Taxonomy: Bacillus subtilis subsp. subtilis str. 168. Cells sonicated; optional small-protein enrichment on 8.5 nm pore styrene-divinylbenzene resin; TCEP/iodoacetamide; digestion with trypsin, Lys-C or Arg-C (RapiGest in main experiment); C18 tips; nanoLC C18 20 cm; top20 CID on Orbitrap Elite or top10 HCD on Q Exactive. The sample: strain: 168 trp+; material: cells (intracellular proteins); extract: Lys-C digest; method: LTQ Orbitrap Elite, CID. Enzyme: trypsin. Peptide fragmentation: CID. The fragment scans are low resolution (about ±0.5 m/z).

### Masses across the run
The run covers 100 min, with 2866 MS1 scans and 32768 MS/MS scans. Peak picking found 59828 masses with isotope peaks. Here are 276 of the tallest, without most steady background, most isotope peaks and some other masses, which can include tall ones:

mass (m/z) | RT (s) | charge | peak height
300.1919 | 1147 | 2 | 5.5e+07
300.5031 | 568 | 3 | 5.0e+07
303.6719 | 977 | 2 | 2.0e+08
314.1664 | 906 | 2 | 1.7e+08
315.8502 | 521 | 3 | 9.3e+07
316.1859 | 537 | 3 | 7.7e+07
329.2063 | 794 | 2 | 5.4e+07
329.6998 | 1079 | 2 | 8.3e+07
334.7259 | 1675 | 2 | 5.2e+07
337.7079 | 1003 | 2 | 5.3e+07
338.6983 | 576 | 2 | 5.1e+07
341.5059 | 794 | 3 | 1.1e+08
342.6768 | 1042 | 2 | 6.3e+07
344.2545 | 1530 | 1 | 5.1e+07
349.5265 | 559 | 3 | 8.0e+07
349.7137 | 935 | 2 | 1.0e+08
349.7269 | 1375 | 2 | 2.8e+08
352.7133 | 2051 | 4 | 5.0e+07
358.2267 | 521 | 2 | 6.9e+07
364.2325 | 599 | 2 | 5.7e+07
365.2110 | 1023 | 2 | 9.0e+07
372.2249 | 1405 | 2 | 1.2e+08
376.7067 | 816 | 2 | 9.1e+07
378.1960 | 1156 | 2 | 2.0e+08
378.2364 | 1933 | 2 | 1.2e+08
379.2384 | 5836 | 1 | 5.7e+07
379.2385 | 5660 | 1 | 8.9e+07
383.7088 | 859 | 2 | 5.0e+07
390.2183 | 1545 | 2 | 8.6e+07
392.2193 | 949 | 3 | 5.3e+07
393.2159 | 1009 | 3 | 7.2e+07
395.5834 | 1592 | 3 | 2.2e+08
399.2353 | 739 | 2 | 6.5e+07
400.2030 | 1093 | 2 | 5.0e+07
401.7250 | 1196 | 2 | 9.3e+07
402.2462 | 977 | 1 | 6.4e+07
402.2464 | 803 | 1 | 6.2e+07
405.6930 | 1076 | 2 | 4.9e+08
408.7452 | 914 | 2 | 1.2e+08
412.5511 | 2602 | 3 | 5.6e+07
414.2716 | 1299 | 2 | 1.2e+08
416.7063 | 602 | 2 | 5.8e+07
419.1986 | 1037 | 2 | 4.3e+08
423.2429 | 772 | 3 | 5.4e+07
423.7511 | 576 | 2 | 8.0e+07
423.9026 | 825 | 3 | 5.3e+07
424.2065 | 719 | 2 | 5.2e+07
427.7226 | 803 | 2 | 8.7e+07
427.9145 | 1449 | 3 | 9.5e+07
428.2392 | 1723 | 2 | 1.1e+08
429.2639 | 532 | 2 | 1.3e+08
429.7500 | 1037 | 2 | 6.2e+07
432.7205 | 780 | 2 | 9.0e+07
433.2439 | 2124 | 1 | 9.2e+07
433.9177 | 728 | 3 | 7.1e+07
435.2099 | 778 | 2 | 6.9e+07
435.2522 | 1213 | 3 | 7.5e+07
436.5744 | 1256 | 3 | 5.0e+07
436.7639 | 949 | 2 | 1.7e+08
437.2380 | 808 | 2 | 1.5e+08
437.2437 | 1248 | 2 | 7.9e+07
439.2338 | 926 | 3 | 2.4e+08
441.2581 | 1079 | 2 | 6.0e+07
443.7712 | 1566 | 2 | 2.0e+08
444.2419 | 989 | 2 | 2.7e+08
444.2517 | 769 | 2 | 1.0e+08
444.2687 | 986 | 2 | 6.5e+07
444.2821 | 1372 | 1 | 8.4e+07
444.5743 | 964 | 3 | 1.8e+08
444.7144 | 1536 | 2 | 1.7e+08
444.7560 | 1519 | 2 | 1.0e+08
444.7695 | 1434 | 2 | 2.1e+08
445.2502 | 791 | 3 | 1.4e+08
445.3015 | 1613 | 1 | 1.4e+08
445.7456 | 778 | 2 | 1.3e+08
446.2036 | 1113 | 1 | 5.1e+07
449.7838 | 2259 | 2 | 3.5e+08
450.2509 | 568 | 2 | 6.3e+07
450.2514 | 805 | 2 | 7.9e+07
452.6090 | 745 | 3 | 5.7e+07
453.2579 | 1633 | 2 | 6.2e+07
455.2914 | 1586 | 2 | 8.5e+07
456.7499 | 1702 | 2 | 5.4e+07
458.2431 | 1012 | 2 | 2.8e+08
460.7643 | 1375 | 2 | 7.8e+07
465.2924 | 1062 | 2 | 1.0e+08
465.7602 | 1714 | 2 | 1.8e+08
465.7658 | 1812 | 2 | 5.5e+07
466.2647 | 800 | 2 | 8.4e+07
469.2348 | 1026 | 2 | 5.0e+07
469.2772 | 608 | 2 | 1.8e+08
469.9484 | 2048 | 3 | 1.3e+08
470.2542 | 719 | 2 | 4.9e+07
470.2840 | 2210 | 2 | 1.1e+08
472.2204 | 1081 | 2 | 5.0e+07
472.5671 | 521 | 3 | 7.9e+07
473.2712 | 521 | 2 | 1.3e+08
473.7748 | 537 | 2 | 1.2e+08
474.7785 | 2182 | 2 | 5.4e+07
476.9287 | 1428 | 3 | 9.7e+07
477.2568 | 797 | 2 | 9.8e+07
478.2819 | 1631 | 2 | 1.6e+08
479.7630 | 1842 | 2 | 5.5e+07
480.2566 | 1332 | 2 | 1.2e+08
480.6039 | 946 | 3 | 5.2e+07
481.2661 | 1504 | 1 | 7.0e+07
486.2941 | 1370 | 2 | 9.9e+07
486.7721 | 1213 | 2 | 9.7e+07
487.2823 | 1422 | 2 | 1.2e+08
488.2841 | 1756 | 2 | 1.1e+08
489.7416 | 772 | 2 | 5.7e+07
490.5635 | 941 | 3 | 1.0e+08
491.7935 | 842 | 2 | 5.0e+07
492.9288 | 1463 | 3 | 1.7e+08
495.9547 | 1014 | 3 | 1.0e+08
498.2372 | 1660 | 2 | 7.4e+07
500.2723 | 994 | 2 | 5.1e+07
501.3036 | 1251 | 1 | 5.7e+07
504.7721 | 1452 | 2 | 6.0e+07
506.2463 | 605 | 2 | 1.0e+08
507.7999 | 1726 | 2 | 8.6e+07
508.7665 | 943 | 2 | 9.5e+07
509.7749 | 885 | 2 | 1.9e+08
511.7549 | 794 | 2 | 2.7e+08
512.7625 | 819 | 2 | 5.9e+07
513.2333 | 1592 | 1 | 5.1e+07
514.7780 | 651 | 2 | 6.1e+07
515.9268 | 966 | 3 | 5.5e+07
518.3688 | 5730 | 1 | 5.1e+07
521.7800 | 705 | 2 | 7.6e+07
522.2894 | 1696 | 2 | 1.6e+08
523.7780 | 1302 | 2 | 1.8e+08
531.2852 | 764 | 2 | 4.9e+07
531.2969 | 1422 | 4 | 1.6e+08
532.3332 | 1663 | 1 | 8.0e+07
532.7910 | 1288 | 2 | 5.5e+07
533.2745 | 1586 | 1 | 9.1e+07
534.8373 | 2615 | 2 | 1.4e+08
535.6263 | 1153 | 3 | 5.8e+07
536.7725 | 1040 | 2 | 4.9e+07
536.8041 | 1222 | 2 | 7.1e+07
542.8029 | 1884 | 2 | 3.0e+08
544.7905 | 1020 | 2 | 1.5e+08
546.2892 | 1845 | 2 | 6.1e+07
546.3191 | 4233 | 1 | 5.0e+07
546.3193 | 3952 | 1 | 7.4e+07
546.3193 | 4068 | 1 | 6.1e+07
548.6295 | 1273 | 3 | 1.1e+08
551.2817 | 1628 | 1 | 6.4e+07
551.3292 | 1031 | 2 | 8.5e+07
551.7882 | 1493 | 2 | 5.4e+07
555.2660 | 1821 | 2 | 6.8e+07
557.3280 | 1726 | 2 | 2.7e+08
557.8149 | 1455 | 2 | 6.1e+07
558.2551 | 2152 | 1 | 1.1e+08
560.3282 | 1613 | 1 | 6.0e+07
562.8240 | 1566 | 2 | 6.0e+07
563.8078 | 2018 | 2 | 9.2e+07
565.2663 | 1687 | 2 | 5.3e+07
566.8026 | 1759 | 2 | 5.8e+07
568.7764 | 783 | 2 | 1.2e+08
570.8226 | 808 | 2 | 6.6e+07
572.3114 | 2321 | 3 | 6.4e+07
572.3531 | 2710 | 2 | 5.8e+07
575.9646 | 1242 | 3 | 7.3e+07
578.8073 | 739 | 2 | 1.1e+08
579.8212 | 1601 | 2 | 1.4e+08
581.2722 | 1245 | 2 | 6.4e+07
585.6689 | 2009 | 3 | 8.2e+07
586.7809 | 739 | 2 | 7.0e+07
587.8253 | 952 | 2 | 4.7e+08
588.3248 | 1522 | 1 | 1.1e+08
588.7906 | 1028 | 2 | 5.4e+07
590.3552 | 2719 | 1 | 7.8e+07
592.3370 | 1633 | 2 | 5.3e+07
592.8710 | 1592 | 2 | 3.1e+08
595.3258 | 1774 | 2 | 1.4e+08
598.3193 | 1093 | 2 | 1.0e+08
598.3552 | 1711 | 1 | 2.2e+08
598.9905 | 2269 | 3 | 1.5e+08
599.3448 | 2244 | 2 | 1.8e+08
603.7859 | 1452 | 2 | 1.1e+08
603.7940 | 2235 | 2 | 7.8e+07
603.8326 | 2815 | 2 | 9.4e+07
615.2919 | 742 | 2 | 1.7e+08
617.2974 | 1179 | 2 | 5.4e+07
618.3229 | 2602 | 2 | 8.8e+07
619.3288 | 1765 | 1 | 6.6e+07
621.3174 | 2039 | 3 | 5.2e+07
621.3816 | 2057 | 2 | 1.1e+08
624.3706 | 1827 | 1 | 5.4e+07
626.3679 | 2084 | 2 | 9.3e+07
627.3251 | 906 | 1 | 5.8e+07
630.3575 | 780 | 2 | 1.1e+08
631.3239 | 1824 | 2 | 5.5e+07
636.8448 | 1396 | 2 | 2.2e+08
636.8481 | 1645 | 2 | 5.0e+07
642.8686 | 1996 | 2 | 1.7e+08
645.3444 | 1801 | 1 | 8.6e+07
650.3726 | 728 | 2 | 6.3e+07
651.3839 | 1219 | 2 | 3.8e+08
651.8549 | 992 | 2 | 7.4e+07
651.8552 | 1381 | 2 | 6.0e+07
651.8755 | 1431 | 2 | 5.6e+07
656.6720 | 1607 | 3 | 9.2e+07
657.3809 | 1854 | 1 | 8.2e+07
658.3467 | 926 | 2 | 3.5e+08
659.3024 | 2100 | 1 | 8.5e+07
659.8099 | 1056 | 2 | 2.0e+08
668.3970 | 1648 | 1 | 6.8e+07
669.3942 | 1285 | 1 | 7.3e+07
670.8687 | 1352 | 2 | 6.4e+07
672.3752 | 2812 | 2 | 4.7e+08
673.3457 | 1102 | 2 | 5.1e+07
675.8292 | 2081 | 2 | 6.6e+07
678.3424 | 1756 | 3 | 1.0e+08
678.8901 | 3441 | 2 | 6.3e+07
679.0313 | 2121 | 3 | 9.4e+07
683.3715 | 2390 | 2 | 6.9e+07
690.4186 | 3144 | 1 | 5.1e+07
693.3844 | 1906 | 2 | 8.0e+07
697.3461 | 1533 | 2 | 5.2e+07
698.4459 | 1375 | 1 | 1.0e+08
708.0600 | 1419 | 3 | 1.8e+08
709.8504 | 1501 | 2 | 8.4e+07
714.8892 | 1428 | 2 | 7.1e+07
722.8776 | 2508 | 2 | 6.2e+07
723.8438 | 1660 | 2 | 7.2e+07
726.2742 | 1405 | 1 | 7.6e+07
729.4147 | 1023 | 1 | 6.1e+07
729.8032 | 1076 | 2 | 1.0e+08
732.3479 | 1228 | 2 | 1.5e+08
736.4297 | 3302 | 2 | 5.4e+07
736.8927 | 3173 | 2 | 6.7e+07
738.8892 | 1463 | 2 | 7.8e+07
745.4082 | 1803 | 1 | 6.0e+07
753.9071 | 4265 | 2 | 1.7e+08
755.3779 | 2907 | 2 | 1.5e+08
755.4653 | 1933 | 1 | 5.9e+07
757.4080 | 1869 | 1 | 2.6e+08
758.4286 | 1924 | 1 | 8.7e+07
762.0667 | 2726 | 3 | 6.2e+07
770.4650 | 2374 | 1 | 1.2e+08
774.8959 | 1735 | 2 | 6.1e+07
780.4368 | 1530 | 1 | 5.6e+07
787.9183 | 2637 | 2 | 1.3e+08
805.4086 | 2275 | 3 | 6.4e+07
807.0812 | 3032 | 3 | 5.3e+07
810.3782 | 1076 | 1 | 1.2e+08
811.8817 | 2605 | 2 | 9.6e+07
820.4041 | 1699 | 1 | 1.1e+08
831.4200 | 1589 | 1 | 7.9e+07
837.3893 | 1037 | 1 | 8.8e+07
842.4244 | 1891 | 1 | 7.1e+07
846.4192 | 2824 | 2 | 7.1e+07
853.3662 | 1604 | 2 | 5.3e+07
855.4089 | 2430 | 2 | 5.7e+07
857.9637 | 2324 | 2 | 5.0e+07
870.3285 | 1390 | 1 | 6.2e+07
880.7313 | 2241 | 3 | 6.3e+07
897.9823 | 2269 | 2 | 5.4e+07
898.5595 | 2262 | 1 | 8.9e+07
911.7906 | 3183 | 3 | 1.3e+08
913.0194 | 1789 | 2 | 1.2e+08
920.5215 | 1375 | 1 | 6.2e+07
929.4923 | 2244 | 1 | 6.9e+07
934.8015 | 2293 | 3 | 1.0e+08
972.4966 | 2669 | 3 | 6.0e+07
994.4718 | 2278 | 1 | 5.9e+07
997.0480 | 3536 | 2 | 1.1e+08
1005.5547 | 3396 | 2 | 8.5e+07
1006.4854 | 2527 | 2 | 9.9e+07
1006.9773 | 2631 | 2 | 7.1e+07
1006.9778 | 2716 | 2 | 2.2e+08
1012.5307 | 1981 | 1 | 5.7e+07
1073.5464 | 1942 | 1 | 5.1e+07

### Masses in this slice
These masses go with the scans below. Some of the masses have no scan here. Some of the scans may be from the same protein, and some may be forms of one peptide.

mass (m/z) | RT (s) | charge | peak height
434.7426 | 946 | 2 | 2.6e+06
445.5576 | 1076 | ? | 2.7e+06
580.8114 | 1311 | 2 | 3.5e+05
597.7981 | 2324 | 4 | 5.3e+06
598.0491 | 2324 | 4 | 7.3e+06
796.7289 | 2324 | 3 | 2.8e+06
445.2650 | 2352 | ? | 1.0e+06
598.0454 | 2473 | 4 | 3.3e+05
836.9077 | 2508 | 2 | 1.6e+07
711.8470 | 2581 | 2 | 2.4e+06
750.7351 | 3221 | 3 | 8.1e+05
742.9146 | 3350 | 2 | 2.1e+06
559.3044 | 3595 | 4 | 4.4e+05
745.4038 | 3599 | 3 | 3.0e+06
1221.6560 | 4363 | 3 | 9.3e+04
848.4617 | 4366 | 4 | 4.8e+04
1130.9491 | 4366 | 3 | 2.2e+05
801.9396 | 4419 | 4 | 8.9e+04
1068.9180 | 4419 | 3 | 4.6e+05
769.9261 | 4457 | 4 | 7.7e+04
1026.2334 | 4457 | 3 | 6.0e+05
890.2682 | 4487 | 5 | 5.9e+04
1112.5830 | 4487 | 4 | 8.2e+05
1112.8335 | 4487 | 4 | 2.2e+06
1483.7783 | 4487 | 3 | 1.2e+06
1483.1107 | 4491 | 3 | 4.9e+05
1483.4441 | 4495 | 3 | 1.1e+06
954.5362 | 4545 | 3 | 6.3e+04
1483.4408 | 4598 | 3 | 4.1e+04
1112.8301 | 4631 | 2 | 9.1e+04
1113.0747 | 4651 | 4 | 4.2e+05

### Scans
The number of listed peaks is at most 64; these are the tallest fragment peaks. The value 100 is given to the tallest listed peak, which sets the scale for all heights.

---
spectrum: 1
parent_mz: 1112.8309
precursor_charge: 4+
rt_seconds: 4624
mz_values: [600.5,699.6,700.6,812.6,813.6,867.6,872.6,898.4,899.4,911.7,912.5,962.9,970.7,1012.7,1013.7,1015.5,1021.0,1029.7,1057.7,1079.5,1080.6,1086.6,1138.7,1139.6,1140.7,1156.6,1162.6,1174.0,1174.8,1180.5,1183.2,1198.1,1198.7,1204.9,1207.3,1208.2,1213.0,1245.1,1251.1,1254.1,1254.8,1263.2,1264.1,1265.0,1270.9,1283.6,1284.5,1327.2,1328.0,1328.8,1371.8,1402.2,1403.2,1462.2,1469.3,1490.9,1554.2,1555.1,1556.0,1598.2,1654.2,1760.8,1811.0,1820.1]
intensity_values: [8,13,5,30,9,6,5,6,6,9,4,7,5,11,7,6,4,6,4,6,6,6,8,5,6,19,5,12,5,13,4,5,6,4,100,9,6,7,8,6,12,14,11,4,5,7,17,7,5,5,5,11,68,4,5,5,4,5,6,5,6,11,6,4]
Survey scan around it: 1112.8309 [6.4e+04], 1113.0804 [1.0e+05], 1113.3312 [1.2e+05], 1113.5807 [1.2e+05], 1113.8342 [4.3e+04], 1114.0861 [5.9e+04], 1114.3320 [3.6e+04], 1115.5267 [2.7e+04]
Sequence: PETIDQTNASVSQSQQDLIDQLLKPEVQ(deam)ESLTVLVDQLPK
Confidence: uncertain, 55%
Next best: PETIDQTNASVSQSQQDLIDQLLKPEVQESLTVLVDQLPK as its M+1 isotope (outside chance, 10%); PETIDQTNASVSQSQQDLIDQ(deam)LLKPEVQESLTVLVDQLPK (outside chance, 5%)
Annotation for the first candidate:
y5 600.5
y6 699.6
y7 812.6
y8 911.7
y9 1012.7
b8 899.4
b10 1057.7
b11 1156.6
b13 1371.8
b23++ 1263.2
b24++ 1327.2
y38-H2O+++ 1402.2
b11-H2O 1138.7
b32-H2O++ or b32-NH3++ 1760.8
y6 isotope 700.6
y7 isotope 813.6
y8 isotope 912.5
y9 isotope 1013.7

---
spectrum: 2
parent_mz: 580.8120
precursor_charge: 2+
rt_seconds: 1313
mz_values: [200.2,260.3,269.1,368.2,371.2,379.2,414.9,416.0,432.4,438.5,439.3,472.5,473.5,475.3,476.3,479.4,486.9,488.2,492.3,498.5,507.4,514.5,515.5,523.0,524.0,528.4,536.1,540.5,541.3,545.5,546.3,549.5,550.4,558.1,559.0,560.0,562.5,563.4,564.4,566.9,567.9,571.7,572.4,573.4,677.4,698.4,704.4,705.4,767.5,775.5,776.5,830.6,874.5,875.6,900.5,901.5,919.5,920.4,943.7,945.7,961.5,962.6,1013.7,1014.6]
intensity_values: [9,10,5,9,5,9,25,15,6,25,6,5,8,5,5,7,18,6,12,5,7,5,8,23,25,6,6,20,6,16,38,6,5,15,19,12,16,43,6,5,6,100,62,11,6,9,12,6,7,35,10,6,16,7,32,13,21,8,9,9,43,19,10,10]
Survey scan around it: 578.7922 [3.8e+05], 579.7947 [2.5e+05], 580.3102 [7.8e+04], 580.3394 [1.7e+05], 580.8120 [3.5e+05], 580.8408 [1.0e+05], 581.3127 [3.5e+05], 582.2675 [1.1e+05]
Sequence: AQSVATDEVLK
Confidence: secure, 99%
Annotation:
y2 260.3
y6 704.4
y7 775.5
y8 874.5
y9 961.5
y10++ 545.5
b2 200.2
b3-H2O 269.1
b4-H2O 368.2
parent-H2O++ 571.7
y6 isotope 705.4
y7 isotope 776.5
y8 isotope 875.6
y9 isotope 962.6

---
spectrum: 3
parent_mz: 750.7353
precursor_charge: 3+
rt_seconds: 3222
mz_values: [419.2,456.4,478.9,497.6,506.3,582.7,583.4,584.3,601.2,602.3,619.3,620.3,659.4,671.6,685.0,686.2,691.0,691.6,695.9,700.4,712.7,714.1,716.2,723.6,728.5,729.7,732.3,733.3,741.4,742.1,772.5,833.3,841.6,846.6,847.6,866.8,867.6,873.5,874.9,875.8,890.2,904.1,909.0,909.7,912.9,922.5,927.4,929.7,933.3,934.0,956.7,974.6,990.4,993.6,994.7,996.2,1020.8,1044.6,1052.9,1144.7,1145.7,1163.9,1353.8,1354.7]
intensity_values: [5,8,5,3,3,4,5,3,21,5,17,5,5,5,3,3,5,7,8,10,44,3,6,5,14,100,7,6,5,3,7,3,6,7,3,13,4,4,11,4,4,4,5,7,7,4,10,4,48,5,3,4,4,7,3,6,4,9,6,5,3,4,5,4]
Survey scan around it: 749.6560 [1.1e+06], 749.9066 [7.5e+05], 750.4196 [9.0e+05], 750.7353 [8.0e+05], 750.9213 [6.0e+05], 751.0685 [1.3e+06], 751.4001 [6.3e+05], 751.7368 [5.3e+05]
Sequence: DRAEASNETIGLFGLLRM(ox)LK
Confidence: probable, 90%
Annotation:
y7 846.6
y8 993.6
y16++ 890.2
y19+++ 712.7
b8 873.5
b9 974.6
b11 1144.7
b17++ 922.5
b18++ 996.2
y5-NH3 659.4
y7 isotope 847.6
y8 isotope 994.7
b11 isotope 1145.7

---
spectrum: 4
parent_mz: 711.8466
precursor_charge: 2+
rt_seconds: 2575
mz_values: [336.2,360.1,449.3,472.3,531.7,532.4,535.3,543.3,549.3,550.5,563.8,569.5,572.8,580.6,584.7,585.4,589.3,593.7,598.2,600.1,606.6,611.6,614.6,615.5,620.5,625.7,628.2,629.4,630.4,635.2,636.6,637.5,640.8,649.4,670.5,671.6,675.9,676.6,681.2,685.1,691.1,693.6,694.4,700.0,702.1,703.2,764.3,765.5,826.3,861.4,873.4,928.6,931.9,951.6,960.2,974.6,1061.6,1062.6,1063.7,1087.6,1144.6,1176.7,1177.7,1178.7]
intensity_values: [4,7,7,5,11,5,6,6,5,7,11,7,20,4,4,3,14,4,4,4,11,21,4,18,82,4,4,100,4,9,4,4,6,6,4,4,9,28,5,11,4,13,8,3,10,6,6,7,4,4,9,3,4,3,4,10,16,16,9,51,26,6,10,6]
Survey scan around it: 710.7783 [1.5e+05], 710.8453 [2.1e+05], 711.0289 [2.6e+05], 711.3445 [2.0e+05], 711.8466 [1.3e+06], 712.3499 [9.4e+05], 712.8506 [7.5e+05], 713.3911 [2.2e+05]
Relative to scan 3, this peptide measures about 827.51 Da lighter. The peaks in common include that scan's b8, b9 and b11.
Sequence: DRAEASNETIGLF
Confidence: secure, 99%
Annotation:
y3 336.2
y4 449.3
y5 550.5
y9 951.6
b4 472.3
b5 543.3
b8 873.4
b9 974.6
b10 1087.6
b11 1144.6
b12++ 629.4
y5-H2O 532.4
y10-H2O 1062.6
b12-H2O++ 620.5
y10-H2O isotope 1063.7

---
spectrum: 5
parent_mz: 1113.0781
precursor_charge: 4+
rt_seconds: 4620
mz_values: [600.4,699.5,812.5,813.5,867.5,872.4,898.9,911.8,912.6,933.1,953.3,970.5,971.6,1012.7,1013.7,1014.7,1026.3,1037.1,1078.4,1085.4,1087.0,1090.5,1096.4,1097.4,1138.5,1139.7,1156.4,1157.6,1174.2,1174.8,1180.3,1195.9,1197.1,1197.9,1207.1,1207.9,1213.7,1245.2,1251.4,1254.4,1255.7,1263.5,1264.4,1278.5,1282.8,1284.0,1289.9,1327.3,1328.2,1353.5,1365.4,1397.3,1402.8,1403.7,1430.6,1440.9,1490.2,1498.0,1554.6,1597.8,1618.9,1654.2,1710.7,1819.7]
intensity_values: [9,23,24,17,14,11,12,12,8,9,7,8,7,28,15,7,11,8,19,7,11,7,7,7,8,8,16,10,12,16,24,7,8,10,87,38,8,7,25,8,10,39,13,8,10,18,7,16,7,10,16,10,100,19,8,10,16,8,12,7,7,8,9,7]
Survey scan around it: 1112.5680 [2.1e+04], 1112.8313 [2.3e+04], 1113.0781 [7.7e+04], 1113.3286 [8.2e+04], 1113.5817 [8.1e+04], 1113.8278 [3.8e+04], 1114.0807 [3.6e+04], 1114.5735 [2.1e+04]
Sequence: PETIDQTNASVSQSQQ(deam)DLIDQLLKPEVQ(deam)ESLTVLVDQLPK
Confidence: outside chance, 10%
Next best: PETIDQTNASVSQSQ(deam)QDLIDQLLKPEVQ(deam)ESLTVLVDQLPK (outside chance, 10%); PETIDQTNASVSQ(deam)SQQDLIDQLLKPEVQ(deam)ESLTVLVDQLPK (outside chance, 10%); PETIDQTNASVSQSQ(deam)QDLIDQLLKPEVQESLTVLVDQLPK as its M+1 isotope (outside chance, 5%)
Annotation for the first candidate:
y5 600.4
y6 699.5
y7 812.5
y8 911.8
y9 1012.7
y16++ 898.9
y21++ 1197.1
b9 970.5
b20++ 1087.0
b22++ 1207.1
b23++ 1263.5
b27++ 1490.2
b33++ 1819.7
y11-NH3 1195.9
b11-H2O 1138.5
b26++ or b14-H2O 1440.9
y8 isotope 912.6
y9 isotope 1013.7

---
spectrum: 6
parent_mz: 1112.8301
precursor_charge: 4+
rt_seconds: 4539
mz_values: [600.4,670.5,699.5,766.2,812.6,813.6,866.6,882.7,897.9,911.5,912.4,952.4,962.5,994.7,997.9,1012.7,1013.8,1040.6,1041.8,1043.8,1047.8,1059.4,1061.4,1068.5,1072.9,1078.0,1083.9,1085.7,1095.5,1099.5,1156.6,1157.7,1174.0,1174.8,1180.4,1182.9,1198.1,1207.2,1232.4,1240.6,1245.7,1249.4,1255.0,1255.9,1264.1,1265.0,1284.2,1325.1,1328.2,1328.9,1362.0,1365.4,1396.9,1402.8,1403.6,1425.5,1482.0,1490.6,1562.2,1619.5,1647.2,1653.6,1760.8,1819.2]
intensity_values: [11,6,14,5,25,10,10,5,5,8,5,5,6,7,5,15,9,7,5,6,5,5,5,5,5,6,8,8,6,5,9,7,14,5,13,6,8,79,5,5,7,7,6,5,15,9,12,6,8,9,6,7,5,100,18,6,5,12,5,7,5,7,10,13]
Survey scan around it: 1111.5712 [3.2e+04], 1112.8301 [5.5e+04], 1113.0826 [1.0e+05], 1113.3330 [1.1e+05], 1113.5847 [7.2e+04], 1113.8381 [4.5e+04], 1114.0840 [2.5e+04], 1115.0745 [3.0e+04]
Sequence: PETIDQTNASVSQSQQDLIDQ(deam)LLKPEVQESLTVLVDQLPK
Confidence: outside chance, 15%
Next best: PETIDQTNASVSQSQQ(deam)DLIDQLLKPEVQESLTVLVDQLPK (outside chance, 15%); PETIDQTNASVSQ(deam)SQQDLIDQLLKPEVQESLTVLVDQLPK (outside chance, 15%); PETIDQTNASVSQSQ(deam)QDLIDQLLKPEVQESLTVLVDQLPK (outside chance, 15%)
The site of the modification is ambiguous.
Annotation for the first candidate:
y5 600.4
y6 699.5
y7 812.6
y8 911.5
y9 1012.7
y29++ 1647.2
b11 1156.6
b22++ 1207.2
b23++ 1264.1
b27++ 1490.6
b33++ 1819.2
y9-H2O 994.7
b9-H2O 952.4
b10-NH3 1040.6
b22-H2O++ 1198.1
b32-H2O++ or b32-NH3++ 1760.8
y7 isotope 813.6
y8 isotope 912.4
y9 isotope 1013.8
b10-NH3 isotope 1041.8
b11 isotope 1157.7

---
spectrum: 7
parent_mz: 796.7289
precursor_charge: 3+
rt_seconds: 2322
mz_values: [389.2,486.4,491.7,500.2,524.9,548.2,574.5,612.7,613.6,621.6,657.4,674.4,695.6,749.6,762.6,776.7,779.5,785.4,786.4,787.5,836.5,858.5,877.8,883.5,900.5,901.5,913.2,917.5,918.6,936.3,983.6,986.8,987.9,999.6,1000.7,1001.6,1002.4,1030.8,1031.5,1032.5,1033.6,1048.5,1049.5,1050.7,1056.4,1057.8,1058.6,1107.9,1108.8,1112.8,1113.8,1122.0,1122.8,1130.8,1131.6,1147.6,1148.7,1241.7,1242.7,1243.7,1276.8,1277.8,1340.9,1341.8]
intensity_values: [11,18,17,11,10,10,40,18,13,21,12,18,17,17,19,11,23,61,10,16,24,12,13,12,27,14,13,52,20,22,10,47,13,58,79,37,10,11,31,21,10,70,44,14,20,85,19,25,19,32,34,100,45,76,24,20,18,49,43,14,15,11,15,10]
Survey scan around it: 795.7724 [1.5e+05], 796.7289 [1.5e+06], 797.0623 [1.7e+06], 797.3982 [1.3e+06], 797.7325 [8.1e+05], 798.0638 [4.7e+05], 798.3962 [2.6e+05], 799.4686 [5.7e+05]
Sequence: LFRFANSYLEVMNERENQK
Confidence: secure, 99%
Annotation:
y3 389.2
y5 674.4
y7 917.5
y8 1048.5
y8++ 524.9
y9 1147.6
y9++ 574.5
y10 1276.8
y11++ 695.6
y14++ 877.8
y15++ 913.2
y16++ 986.8
b6 749.6
b7 836.5
b8 999.6
b10 1241.7
b10++ 621.6
b11 1340.9
b15++ 936.3
b16++ 1000.7
b17++ 1057.8
b18++ 1122.0
y5-NH3 657.4
y7-NH3 900.5
y8-NH3 1031.5
b8++ or y4-H2O 500.2
b9 or b18-H2O++ 1112.8
y7-NH3 isotope 901.5
y7 isotope 918.6
y8-NH3 isotope 1032.5
y8 isotope 1049.5
y9 isotope 1148.7
b10 isotope 1242.7
y10 isotope 1277.8
b11 isotope 1341.8

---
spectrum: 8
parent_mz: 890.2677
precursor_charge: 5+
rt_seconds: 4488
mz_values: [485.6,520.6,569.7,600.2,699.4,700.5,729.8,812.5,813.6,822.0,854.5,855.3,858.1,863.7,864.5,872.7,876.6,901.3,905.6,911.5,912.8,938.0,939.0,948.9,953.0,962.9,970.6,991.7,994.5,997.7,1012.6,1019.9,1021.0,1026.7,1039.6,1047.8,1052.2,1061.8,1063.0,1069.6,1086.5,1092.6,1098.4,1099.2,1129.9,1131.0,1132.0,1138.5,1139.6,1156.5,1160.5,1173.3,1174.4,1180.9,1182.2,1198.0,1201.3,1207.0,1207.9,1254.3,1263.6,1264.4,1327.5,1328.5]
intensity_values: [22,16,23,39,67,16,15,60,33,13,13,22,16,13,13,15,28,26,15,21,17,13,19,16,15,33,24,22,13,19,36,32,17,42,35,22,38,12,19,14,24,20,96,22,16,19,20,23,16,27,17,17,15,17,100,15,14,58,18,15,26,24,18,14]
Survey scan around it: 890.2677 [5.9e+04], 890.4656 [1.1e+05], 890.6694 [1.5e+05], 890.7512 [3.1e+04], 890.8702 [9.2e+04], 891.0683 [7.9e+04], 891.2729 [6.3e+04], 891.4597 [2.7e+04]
Sequence: PETIDQTNASVSQSQQDLIDQLLKPEVQESLTVLVDQLPK
Confidence: probable, 90%
Annotation:
y5 600.2
y6 699.4
y7 812.5
y8 911.5
y9 1012.6
y27+++ 1026.7
y29+++ 1098.4
b9 970.6
b11 1156.5
b22++ 1207.0
b24++ 1327.5
b23-H2O++ 1254.3
y6 isotope 700.5
y7 isotope 813.6

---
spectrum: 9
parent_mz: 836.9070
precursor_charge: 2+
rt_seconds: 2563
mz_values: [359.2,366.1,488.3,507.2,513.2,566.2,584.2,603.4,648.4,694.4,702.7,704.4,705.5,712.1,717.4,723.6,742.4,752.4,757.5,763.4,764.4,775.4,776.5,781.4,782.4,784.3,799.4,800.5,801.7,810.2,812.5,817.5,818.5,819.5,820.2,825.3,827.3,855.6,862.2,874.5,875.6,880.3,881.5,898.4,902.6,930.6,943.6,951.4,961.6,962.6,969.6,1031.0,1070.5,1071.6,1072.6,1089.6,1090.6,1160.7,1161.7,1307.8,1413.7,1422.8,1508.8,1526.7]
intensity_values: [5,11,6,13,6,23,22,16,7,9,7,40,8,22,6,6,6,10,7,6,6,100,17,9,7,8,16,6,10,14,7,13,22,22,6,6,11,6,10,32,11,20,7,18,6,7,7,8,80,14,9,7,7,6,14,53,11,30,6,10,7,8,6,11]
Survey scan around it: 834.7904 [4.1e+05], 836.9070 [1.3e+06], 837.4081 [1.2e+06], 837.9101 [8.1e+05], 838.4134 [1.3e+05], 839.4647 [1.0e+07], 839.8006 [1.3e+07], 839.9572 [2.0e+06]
Relative to scan 2, this peptide measures about 512.19 Da heavier. The peaks in common include scan 2's y6, y7, y8 and y9.
Sequence: SYDFAQSVATDEVLK
Confidence: secure, 99%
Annotation:
y3 359.2
y4 488.3
y5 603.4
y6 704.4
y7 775.4
y8 874.5
y9 961.6
y10 1089.6
y11 1160.7
y12 1307.8
y13 1422.8
y13++ 712.1
b3 366.1
b4 513.2
b5 584.2
b7 799.4
b8 898.4
b10 1070.5
b13 1413.7
b14 1526.7
y7-H2O 757.5
y9-H2O 943.6
y10-NH3 1072.6
b5-H2O 566.2
b6-H2O 694.4
b8-H2O 880.3
b9-H2O 951.4
b14-H2O 1508.8
y6 isotope 705.5
y7 isotope 776.5
b7 isotope 800.5
y8 isotope 875.6
y9 isotope 962.6
y10 isotope 1090.6
y11 isotope 1161.7

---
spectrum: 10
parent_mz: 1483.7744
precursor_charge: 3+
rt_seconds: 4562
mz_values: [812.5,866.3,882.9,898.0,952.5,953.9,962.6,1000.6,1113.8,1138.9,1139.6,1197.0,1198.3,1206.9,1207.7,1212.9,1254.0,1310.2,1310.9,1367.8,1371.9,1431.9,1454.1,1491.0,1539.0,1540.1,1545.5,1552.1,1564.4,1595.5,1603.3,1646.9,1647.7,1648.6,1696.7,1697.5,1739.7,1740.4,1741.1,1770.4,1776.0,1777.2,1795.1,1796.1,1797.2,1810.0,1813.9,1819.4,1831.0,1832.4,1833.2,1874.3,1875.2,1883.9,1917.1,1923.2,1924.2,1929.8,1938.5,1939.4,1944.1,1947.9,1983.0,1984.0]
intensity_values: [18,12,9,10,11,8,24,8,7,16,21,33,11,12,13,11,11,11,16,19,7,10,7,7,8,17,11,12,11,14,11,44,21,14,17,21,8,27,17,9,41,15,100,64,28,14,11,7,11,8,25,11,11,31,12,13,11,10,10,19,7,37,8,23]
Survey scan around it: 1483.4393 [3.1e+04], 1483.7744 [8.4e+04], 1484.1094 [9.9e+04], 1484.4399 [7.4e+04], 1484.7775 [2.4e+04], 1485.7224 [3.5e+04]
Sequence: PETIDQTNASVSQSQ(deam)QDLIDQLLKPEVQ(deam)ESLTVLVDQLPK
Confidence: outside chance, 25%
Next best: PETIDQTNASVSQSQ(deam)QDLIDQ(deam)LLKPEVQESLTVLVDQLPK (outside chance, 10%); PETIDQTNASVSQSQQ(deam)DLIDQLLKPEVQ(deam)ESLTVLVDQLPK (outside chance, 10%); PETIDQTNASVSQ(deam)SQQDLIDQLLKPEVQ(deam)ESLTVLVDQLPK (outside chance, 10%)
The site of the modification is ambiguous.
Annotation for the first candidate:
y7 812.5
y11 1212.9
y17++ 962.6
y21++ 1197.0
y22++ 1254.0
y23++ 1310.2
y27++ 1540.1
y29++ 1646.9
y31++ 1740.4
y32++ 1776.0
y33++ 1833.2
y34++ 1883.9
y35++ 1947.9
b13 1371.9
b17 1831.0
b18 1944.1
b33++ 1819.4
b36++ 1983.0
b9-H2O 952.5
b22-H2O++ 1198.3
y20++ or b11-NH3 1139.6
y25++ or b26-H2O++ 1431.9

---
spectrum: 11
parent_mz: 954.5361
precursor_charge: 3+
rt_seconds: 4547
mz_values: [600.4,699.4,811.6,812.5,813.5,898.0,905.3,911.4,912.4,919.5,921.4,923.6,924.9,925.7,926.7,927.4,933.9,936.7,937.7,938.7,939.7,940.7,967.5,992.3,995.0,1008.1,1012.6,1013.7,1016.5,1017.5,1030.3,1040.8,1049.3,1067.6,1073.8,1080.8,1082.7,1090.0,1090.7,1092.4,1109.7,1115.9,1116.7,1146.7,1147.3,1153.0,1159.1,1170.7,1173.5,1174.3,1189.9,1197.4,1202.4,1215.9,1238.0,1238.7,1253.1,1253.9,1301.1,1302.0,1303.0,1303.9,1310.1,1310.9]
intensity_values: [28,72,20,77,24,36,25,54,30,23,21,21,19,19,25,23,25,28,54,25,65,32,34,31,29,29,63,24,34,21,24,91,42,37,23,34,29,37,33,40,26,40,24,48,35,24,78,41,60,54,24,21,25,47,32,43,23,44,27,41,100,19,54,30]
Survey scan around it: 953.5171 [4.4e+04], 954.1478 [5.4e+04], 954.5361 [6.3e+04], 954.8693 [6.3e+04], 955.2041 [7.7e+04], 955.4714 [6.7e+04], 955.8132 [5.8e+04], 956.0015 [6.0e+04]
Relative to scan 8, this peptide measures about 1585.72 Da lighter. Shared peaks include scan 8's y5, y6, y7, y8 and y9.
Sequence: QDLIDQLLKPEVQESLTVLVDQLPK
Confidence: probable, 90%
Annotation:
y5 600.4
y6 699.4
y7 812.5
y8 911.4
y9 1012.6
y16++ 898.0
b9 1067.6
b16++ 925.7
b10-H2O 1146.7
y22++ or b22++ 1253.1
y23++ or b23++ 1310.1
y7 isotope 813.5
y8 isotope 912.4
y9 isotope 1013.7

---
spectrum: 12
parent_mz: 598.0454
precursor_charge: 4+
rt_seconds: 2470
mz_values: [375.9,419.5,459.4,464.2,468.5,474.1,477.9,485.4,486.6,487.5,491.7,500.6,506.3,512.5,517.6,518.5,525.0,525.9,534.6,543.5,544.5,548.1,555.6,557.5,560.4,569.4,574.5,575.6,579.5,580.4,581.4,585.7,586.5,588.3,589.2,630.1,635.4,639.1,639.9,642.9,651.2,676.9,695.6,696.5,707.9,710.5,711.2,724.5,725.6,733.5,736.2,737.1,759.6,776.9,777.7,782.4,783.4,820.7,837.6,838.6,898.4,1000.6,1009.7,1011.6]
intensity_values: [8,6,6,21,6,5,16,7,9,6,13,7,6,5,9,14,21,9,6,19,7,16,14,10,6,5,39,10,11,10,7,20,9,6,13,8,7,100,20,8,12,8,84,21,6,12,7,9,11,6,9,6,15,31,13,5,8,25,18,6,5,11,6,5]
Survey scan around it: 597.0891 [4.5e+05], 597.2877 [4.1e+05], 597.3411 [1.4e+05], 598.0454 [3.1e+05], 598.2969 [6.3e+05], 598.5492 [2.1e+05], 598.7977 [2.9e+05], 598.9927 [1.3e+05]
Compared with scan 7, this peptide measures about 0.99 Da heavier. The peaks in common include scan 7's y8++, y9++ and y11++.
Sequence: LFRFAN(deam)SYLEVMNERENQK
Confidence: probable, 90%
Annotation:
y7++ 459.4
y8++ 525.0
y9++ 574.5
y10++ 639.1
y11++ 695.6
y11+++ 464.2
y12++ 776.9
y13++ 820.7
y18+++ 759.6
b5 635.4
b6++ 375.9
b7 837.6
b7++ 419.5
b8 1000.6
b9++ 557.5
b6-NH3 733.5
y4 or y12+++ 518.5
b7 isotope 838.6

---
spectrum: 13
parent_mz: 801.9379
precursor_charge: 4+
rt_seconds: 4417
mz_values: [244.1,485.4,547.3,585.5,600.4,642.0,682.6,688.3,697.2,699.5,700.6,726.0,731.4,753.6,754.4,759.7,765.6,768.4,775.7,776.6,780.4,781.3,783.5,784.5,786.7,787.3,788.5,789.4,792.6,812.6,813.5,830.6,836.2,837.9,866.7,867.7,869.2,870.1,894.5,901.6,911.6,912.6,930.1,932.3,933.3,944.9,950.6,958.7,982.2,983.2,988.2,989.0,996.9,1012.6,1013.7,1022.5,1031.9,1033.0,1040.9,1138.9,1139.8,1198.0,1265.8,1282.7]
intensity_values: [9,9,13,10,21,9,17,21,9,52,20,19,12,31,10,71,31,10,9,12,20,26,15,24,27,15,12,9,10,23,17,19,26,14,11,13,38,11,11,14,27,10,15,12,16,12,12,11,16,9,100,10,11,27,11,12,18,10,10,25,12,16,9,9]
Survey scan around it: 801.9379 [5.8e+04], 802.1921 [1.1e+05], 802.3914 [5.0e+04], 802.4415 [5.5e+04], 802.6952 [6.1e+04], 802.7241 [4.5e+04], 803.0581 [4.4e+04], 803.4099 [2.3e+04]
Compared with scan 11, the neutral mass is about 343.14 Da heavier. The peaks in common include scan 11's y5, y6, y7, y8 and y9.
Sequence: QSQQDLIDQLLKPEVQESLTVLVDQLPK
Confidence: secure, 99%
Annotation:
y2 244.1
y4 485.4
y5 600.4
y6 699.5
y7 812.6
y8 911.6
y9 1012.6
b11 1282.7
b18++ 1040.9
b17-H2O++ 988.2
y17+++ or b11++ 642.0
y6 isotope 700.6
y8 isotope 912.6
y9 isotope 1013.7

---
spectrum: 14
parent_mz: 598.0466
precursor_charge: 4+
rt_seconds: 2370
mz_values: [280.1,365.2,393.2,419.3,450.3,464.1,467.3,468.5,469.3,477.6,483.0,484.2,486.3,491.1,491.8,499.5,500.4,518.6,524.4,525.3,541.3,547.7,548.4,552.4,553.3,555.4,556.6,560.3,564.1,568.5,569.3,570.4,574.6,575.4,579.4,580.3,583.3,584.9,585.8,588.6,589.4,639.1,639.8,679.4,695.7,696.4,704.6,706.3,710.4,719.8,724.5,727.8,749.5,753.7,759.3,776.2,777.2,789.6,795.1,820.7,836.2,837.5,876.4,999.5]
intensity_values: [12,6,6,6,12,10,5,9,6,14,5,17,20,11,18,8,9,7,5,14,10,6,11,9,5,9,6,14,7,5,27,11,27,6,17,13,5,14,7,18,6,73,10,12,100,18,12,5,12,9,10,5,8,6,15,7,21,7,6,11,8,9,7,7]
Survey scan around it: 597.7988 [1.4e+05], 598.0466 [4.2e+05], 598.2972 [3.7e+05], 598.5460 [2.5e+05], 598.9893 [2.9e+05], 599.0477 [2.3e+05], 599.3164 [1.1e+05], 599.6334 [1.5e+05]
Sequence: LFRFANSYLEVMNERENQ(deam)K
Confidence: uncertain, 40%
Next best: LFRFANSYLEVMN(deam)ERENQK (outside chance, 30%); LFRFANSYLEVMNEREN(deam)QK (outside chance, 20%)
The site of the modification is ambiguous.
Annotation for the first candidate:
y8++ 525.3
y10++ 639.1
y11++ 695.7
y13++ 820.7
b6 749.5
b8 999.5
b8++ 500.4

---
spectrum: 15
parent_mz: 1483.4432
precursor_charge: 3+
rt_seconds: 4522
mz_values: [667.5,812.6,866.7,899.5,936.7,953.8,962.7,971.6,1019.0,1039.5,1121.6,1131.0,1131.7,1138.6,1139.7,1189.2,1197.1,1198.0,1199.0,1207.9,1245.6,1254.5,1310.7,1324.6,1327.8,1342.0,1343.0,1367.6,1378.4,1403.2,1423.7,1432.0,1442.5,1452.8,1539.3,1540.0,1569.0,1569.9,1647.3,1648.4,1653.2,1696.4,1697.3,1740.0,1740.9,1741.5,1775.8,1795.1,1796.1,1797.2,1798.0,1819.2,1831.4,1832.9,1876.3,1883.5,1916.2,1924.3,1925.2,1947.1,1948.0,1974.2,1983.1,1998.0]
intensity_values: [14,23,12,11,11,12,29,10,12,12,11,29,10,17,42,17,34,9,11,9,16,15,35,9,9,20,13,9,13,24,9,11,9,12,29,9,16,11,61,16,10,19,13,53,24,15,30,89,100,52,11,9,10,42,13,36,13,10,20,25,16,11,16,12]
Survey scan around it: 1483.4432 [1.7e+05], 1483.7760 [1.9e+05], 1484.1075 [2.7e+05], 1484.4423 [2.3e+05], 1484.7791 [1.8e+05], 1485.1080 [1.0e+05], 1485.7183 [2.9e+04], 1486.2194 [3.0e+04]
Sequence: PETIDQTNASVSQSQQDLIDQLLKPEVQ(deam)ESLTVLVDQLPK
Confidence: favoured, 70%
Next best: PETIDQTNASVSQSQQDLIDQ(deam)LLKPEVQESLTVLVDQLPK (outside chance, 15%)
The site of the modification is ambiguous.
Annotation for the first candidate:
y7 812.6
y12 1342.0
y17 1924.3
y17++ 962.7
y20++ 1139.7
y21++ 1197.1
y23++ 1310.7
y27++ 1539.3
y29++ 1647.3
y30++ 1696.4
y31++ 1740.0
y32++ 1775.8
y33++ 1832.9
y34++ 1883.5
y35++ 1947.1
b8 899.5
b33++ 1819.2
b35++ 1925.2
y13-H2O 1452.8
b10-H2O 1039.5
b11-H2O 1138.6
b35-H2O++ 1916.2
y12 isotope 1343.0

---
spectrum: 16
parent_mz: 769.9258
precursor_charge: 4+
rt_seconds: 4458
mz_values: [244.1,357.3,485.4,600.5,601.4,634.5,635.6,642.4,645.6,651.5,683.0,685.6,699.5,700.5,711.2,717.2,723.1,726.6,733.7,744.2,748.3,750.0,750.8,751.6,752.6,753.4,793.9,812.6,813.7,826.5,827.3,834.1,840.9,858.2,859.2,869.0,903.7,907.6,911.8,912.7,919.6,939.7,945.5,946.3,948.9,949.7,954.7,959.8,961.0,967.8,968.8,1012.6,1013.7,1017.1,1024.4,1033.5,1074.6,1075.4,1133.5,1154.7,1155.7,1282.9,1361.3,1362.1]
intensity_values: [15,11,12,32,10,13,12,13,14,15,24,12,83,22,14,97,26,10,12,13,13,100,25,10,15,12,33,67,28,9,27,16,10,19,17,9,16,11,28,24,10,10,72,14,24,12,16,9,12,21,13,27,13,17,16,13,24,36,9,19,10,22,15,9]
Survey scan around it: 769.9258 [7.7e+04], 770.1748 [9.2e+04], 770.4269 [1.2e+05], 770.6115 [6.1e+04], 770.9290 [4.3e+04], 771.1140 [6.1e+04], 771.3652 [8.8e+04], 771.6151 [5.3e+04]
Against scan 13, this peptide measures about 128.05 Da lighter. The peaks in common include that scan's y2, y4, y5, y6, y7, y8 and y9. Moved by the same mass: that scan's b11 to 1154.7 (b10 here).
Sequence: SQQDLIDQLLKPEVQESLTVLVDQLPK
Confidence: secure, 99%
Annotation:
y2 244.1
y3 357.3
y4 485.4
y5 600.5
y6 699.5
y7 812.6
y8 911.8
y9 1012.6
y19++ 1075.4
y19+++ 717.2
b10 1154.7
b11 1282.9
b18++ 1033.5
b20++ 1133.5
b17-H2O++ 967.8
b18-H2O++ 1024.4
y5 isotope 601.4
y6 isotope 700.5
y7 isotope 813.7
b10 isotope 1155.7

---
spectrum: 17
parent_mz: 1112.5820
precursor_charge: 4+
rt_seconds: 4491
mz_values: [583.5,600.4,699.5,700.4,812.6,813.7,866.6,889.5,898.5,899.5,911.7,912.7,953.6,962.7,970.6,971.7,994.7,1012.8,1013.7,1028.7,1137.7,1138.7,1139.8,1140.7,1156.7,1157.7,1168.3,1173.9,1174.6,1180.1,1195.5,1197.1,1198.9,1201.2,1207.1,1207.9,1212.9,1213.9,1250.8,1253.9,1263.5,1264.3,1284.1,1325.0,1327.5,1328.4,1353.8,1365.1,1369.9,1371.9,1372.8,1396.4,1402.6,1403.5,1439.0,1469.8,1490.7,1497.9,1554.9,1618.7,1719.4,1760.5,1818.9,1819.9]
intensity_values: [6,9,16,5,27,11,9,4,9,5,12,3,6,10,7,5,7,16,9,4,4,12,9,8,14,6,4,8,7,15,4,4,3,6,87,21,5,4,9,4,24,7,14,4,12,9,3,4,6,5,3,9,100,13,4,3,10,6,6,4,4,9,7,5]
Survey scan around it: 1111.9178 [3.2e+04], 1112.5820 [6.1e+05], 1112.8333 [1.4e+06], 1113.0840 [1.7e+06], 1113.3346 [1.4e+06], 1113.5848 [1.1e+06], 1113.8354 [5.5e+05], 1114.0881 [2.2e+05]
Same neutral mass as scan 8, at another charge and at about the same time. Recurring here: that scan's b11, b22++, b24++, y5, y6, y7, y8 and y9.
Sequence: PETIDQTNASVSQSQQDLIDQLLKPEVQESLTVLVDQLPK
Confidence: probable, 90%
Annotation:
y5 600.4
y6 699.5
y7 812.6
y8 911.7
y9 1012.8
y11 1212.9
y13 1469.8
y16++ 898.5
y21++ 1197.1
b9 970.6
b11 1156.7
b22++ 1207.1
b23++ 1263.5
b24++ 1327.5
y5-NH3 583.5
y9-H2O 994.7
b11-H2O 1138.7
b13-H2O 1353.8
y6 isotope 700.4
y7 isotope 813.7
y8 isotope 912.7
y9 isotope 1013.7
b11-H2O isotope 1139.8
b11 isotope 1157.7
y11 isotope 1213.9

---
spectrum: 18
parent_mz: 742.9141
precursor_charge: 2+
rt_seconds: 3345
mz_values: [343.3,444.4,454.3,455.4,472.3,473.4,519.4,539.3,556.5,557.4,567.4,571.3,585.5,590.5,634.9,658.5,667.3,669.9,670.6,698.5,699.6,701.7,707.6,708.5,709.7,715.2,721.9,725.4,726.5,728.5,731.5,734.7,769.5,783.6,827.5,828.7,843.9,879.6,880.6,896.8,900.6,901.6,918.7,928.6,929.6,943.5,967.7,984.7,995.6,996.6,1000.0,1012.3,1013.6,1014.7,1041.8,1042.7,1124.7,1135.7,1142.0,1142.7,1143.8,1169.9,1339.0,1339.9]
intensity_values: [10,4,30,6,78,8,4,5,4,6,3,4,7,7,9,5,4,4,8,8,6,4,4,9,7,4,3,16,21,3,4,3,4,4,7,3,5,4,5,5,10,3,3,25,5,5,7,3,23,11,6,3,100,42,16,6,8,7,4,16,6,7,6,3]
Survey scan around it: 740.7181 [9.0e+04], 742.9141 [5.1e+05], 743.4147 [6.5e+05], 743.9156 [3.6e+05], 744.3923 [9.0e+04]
Sequence: DTVGAITEILEPVK
Confidence: secure, 99%
Annotation:
y3 343.3
y4 472.3
y5 585.5
y6 698.5
y7 827.5
y8 928.6
y9 1041.8
y12++ 634.9
b5 444.4
b6 557.4
b7 658.5
b9 900.6
b10 1013.6
b11 1142.7
y4-H2O 454.3
y5-H2O 567.4
b6-H2O 539.3
b8-H2O 769.5
b10-H2O 995.6
b11-H2O 1124.7
y4 isotope 473.4
y7 isotope 828.7
b9 isotope 901.6
y8 isotope 929.6
b10-H2O isotope 996.6
b10 isotope 1014.7
y9 isotope 1042.7
b11 isotope 1143.8

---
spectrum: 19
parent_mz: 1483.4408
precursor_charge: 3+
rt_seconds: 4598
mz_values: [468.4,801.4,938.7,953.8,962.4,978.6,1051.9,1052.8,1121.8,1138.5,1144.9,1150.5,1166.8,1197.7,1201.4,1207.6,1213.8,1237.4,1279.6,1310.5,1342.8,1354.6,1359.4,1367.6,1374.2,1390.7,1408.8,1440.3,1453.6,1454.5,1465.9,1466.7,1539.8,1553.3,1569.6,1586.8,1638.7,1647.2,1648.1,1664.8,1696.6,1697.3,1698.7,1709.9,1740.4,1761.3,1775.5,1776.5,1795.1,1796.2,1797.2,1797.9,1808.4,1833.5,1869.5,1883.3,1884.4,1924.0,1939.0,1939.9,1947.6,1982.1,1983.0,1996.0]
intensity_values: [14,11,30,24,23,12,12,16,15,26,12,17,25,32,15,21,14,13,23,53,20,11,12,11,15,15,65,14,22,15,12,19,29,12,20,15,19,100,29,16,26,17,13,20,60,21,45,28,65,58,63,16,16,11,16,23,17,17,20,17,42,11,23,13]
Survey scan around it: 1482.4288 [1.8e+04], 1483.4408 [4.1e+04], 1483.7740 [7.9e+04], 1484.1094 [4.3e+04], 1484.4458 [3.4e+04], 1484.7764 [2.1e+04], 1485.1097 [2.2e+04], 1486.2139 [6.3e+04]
Sequence: PETIDQTNASVSQSQQDLIDQLLKPEVQESLTVLVDQ(deam)LPK
Confidence: favoured, 80%
Annotation:
y11 1213.8
y12 1342.8
y15 1698.7
y17 1924.0
y23++ 1310.5
y27++ 1539.8
y29++ 1647.2
y30++ 1696.6
y31++ 1740.4
y32++ 1775.5
y34++ 1883.3
b15 1586.8
b21++ 1150.5
b26++ 1440.3
b36++ 1982.1
y4-H2O 468.4
b11-H2O 1138.5
b13-NH3 1354.6
b15-NH3 or y14 1569.6

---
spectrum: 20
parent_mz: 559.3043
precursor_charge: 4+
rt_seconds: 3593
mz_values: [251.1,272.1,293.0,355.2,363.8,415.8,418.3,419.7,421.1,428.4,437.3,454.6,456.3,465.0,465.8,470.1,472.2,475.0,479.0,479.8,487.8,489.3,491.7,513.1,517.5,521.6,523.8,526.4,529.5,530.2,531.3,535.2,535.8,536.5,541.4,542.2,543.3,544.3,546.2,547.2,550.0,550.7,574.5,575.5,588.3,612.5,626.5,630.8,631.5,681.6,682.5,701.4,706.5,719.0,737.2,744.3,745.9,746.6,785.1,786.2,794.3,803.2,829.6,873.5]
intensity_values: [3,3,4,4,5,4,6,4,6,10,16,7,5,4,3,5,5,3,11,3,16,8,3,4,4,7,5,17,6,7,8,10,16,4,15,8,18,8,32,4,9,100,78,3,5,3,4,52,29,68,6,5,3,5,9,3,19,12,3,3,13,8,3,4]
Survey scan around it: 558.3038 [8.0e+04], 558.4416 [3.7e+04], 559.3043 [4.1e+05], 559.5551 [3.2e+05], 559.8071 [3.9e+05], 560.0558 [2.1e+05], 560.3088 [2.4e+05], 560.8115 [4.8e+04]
Sequence: DRAEASNETIGLFGLLRMLK
Confidence: secure, 99%
Annotation:
y8++ 489.3
y9++ 546.2
y10++ 574.5
y11++ 630.8
y12++ 681.6
y13++ 745.9
b4 472.2
b5 543.3
b7 744.3
b8++ 437.3
b9++ 487.8
b10-H2O++ 535.2

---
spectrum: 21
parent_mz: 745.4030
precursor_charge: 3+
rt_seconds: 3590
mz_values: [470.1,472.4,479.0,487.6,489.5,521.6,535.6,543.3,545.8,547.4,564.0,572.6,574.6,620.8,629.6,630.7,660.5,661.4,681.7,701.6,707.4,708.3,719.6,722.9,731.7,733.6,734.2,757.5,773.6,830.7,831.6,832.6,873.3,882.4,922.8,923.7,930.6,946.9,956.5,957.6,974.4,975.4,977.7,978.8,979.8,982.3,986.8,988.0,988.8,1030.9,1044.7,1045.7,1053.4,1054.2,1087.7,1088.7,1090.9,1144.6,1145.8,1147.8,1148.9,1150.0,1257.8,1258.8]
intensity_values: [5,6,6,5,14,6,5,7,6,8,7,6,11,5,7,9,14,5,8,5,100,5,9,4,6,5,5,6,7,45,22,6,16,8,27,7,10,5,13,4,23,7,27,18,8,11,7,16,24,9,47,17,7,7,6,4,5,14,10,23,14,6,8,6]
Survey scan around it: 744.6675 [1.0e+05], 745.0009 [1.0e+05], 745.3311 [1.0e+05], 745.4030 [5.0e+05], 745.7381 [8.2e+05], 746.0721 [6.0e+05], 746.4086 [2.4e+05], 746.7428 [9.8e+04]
Same neutral mass as scan 20, at another charge and at about the same time. Recurring here: that scan's b4, b5, y8++, y10++ and y12++.
Sequence: DRAEASNETIGLFGLLRMLK
Confidence: secure, 99%
Annotation:
y4 547.4
y5 660.5
y6 773.6
y7 830.7
y8 977.7
y8++ 489.5
y9 1090.9
y10 1147.8
y10++ 574.6
y12++ 681.7
y17++ 946.9
y18++ 982.3
y19+++ 707.4
b4 472.4
b5 543.3
b9 974.4
b10 1087.7
b11 1144.6
b12 1257.8
b12++ 629.6
b17++ 922.8
b18++ 988.0
b19++ 1044.7
b9-H2O 956.5
b8 or y16-H2O++ 873.3
y5 isotope 661.4
y7 isotope 831.6
b9 isotope 975.4
y8 isotope 978.8
b10 isotope 1088.7
b11 isotope 1145.8
y10 isotope 1148.9
b12 isotope 1258.8

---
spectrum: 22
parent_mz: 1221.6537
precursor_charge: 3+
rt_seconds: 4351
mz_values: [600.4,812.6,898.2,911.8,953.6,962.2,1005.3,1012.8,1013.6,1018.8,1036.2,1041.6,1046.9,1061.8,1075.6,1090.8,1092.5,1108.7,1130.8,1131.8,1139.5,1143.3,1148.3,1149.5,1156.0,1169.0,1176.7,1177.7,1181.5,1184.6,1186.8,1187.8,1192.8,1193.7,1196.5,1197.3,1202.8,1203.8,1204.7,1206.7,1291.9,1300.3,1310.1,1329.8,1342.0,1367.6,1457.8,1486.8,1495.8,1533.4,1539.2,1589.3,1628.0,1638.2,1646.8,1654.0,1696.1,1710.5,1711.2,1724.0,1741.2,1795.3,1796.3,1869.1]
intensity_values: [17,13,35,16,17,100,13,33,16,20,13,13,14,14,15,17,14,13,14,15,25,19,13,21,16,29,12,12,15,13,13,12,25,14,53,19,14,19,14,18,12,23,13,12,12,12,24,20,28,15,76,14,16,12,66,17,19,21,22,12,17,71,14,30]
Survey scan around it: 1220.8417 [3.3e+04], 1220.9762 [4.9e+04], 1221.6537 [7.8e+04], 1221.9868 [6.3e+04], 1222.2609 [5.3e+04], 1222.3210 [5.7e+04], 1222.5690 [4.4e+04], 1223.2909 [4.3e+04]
Compared with scan 13, the neutral mass is about 458.22 Da heavier. Recurring here: scan 13's y5, y7, y8 and y9. Moved by the same mass: that scan's b11 to 1741.2 (b16 here).
Sequence: NASVSQSQQDLIDQLLKPEVQESLTVLVDQLPK
Confidence: secure, 99%
Annotation:
y5 600.4
y7 812.6
y8 911.8
y9 1012.8
y12 1342.0
y16 1795.3
y16++ 898.2
y17++ 962.2
y18++ 1018.8
y19++ 1075.6
y20++ 1139.5
y21++ 1196.5
y23++ 1310.1
y24++ 1367.6
y26++ 1495.8
y27++ 1539.2
y29++ 1646.8
y30++ 1696.1
b15 1628.0
b16 1741.2
b17 1869.1
b30++ 1654.0
b31++ 1710.5
y9 isotope 1013.6
y16 isotope 1796.3

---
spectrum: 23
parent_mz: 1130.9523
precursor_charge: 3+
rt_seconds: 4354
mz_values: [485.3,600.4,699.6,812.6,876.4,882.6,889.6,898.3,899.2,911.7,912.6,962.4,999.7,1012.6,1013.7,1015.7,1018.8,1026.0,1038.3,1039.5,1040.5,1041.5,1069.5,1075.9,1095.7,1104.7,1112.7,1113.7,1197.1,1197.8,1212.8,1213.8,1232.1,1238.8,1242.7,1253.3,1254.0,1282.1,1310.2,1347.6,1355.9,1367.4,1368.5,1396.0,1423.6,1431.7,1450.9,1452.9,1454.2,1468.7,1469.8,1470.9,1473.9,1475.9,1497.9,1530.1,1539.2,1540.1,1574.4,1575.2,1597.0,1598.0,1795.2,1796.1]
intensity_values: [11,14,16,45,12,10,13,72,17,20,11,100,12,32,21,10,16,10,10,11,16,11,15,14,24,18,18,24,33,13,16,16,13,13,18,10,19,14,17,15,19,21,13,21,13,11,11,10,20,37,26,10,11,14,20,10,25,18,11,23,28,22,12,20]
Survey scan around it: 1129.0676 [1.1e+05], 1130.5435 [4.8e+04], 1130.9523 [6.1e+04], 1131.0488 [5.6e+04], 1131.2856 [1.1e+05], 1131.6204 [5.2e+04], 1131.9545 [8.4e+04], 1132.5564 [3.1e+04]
Against scan 13, the neutral mass is about 186.11 Da heavier. The peaks in common include that scan's y4, y5, y6, y7, y8 and y9. Moved by the same mass: scan 13's b11 to 1468.7 (b13 here).
Sequence: VSQSQQDLIDQLLKPEVQESLTVLVDQLPK
Confidence: secure, 99%
Annotation:
y4 485.3
y5 600.4
y6 699.6
y7 812.6
y8 911.7
y9 1012.6
y11 1212.8
y16 1795.2
y16++ 898.3
y17++ 962.4
y18++ 1018.8
y21++ 1197.1
y22++ 1253.3
y23++ 1310.2
y24++ 1367.4
y25++ 1431.7
y27++ 1539.2
b9 999.7
b11 1242.7
b12 1355.9
b13 1468.7
b14 1597.0
b18++ 1026.0
b26++ 1454.2
b28++ 1574.4
y13-NH3 1452.9
b13-H2O 1450.9
y8 isotope 912.6
y9 isotope 1013.7
b14 isotope 1598.0

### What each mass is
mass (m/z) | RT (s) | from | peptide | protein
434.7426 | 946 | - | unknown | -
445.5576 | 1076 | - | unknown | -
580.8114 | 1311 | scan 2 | AQSVATDEVLK | yjlC
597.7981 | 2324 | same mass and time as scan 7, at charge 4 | LFRFANSYLEVMNERENQK | yjlC
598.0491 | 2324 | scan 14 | LFRFANSYLEVMNERENQ(deam)K (site uncertain) | yjlC
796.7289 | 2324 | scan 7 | LFRFANSYLEVMNERENQK | yjlC
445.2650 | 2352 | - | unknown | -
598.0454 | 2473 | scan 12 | LFRFAN(deam)SYLEVMNERENQK | yjlC
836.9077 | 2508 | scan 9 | SYDFAQSVATDEVLK | yjlC
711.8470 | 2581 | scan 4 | DRAEASNETIGLF | yjlC
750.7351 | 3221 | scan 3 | DRAEASNETIGLFGLLRM(ox)LK | yjlC
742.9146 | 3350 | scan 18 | DTVGAITEILEPVK | yjlC
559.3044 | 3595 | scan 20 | DRAEASNETIGLFGLLRMLK | yjlC
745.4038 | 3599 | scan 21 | DRAEASNETIGLFGLLRMLK | yjlC
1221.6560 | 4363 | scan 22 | NASVSQSQQDLIDQLLKPEVQESLTVLVDQLPK | yjlC
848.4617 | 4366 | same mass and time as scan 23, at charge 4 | VSQSQQDLIDQLLKPEVQESLTVLVDQLPK | yjlC
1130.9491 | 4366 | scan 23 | VSQSQQDLIDQLLKPEVQESLTVLVDQLPK | yjlC
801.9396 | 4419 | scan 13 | QSQQDLIDQLLKPEVQESLTVLVDQLPK | yjlC
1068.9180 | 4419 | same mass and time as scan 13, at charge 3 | QSQQDLIDQLLKPEVQESLTVLVDQLPK | yjlC
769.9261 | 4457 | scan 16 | SQQDLIDQLLKPEVQESLTVLVDQLPK | yjlC
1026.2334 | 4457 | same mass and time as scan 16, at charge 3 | SQQDLIDQLLKPEVQESLTVLVDQLPK | yjlC
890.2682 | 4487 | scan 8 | PETIDQTNASVSQSQQDLIDQLLKPEVQESLTVLVDQLPK | yjlC
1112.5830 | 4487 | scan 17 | PETIDQTNASVSQSQQDLIDQLLKPEVQESLTVLVDQLPK | yjlC
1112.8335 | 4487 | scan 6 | PETIDQTNASVSQSQQDLIDQ(deam)LLKPEVQESLTVLVDQLPK (only a guess) | yjlC, if the peptide is right
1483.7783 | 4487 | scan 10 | PETIDQTNASVSQSQ(deam)QDLIDQLLKPEVQ(deam)ESLTVLVDQLPK (only a guess) | yjlC, if the peptide is right
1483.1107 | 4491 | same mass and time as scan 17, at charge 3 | PETIDQTNASVSQSQQDLIDQLLKPEVQESLTVLVDQLPK | yjlC
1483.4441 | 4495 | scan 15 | PETIDQTNASVSQSQQDLIDQLLKPEVQ(deam)ESLTVLVDQLPK (site uncertain) | yjlC
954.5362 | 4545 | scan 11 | QDLIDQLLKPEVQESLTVLVDQLPK | yjlC
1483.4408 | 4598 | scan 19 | PETIDQTNASVSQSQQDLIDQLLKPEVQESLTVLVDQ(deam)LPK (uncertain) | yjlC, if the peptide is right
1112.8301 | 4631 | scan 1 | PETIDQTNASVSQSQQDLIDQLLKPEVQ(deam)ESLTVLVDQLPK (uncertain) | yjlC, if the peptide is right
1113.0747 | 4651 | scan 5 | PETIDQTNASVSQSQQ(deam)DLIDQLLKPEVQ(deam)ESLTVLVDQLPK (only a guess) | yjlC, if the peptide is right

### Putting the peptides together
- Scans 2, 3, 4, 7, 8, 9, 11, 12, 13, 14, 15, 16, 17, 18, 20, 21, 22 and 23: 12 peptides of Uncharacterized protein YjlC (yjlC, O34633). These scans cover residues 2-41, 52-66, 68-81, 96-115 and 122-140 of its 140 residues. Scans 1, 5, 6, 10 and 19 may belong here too.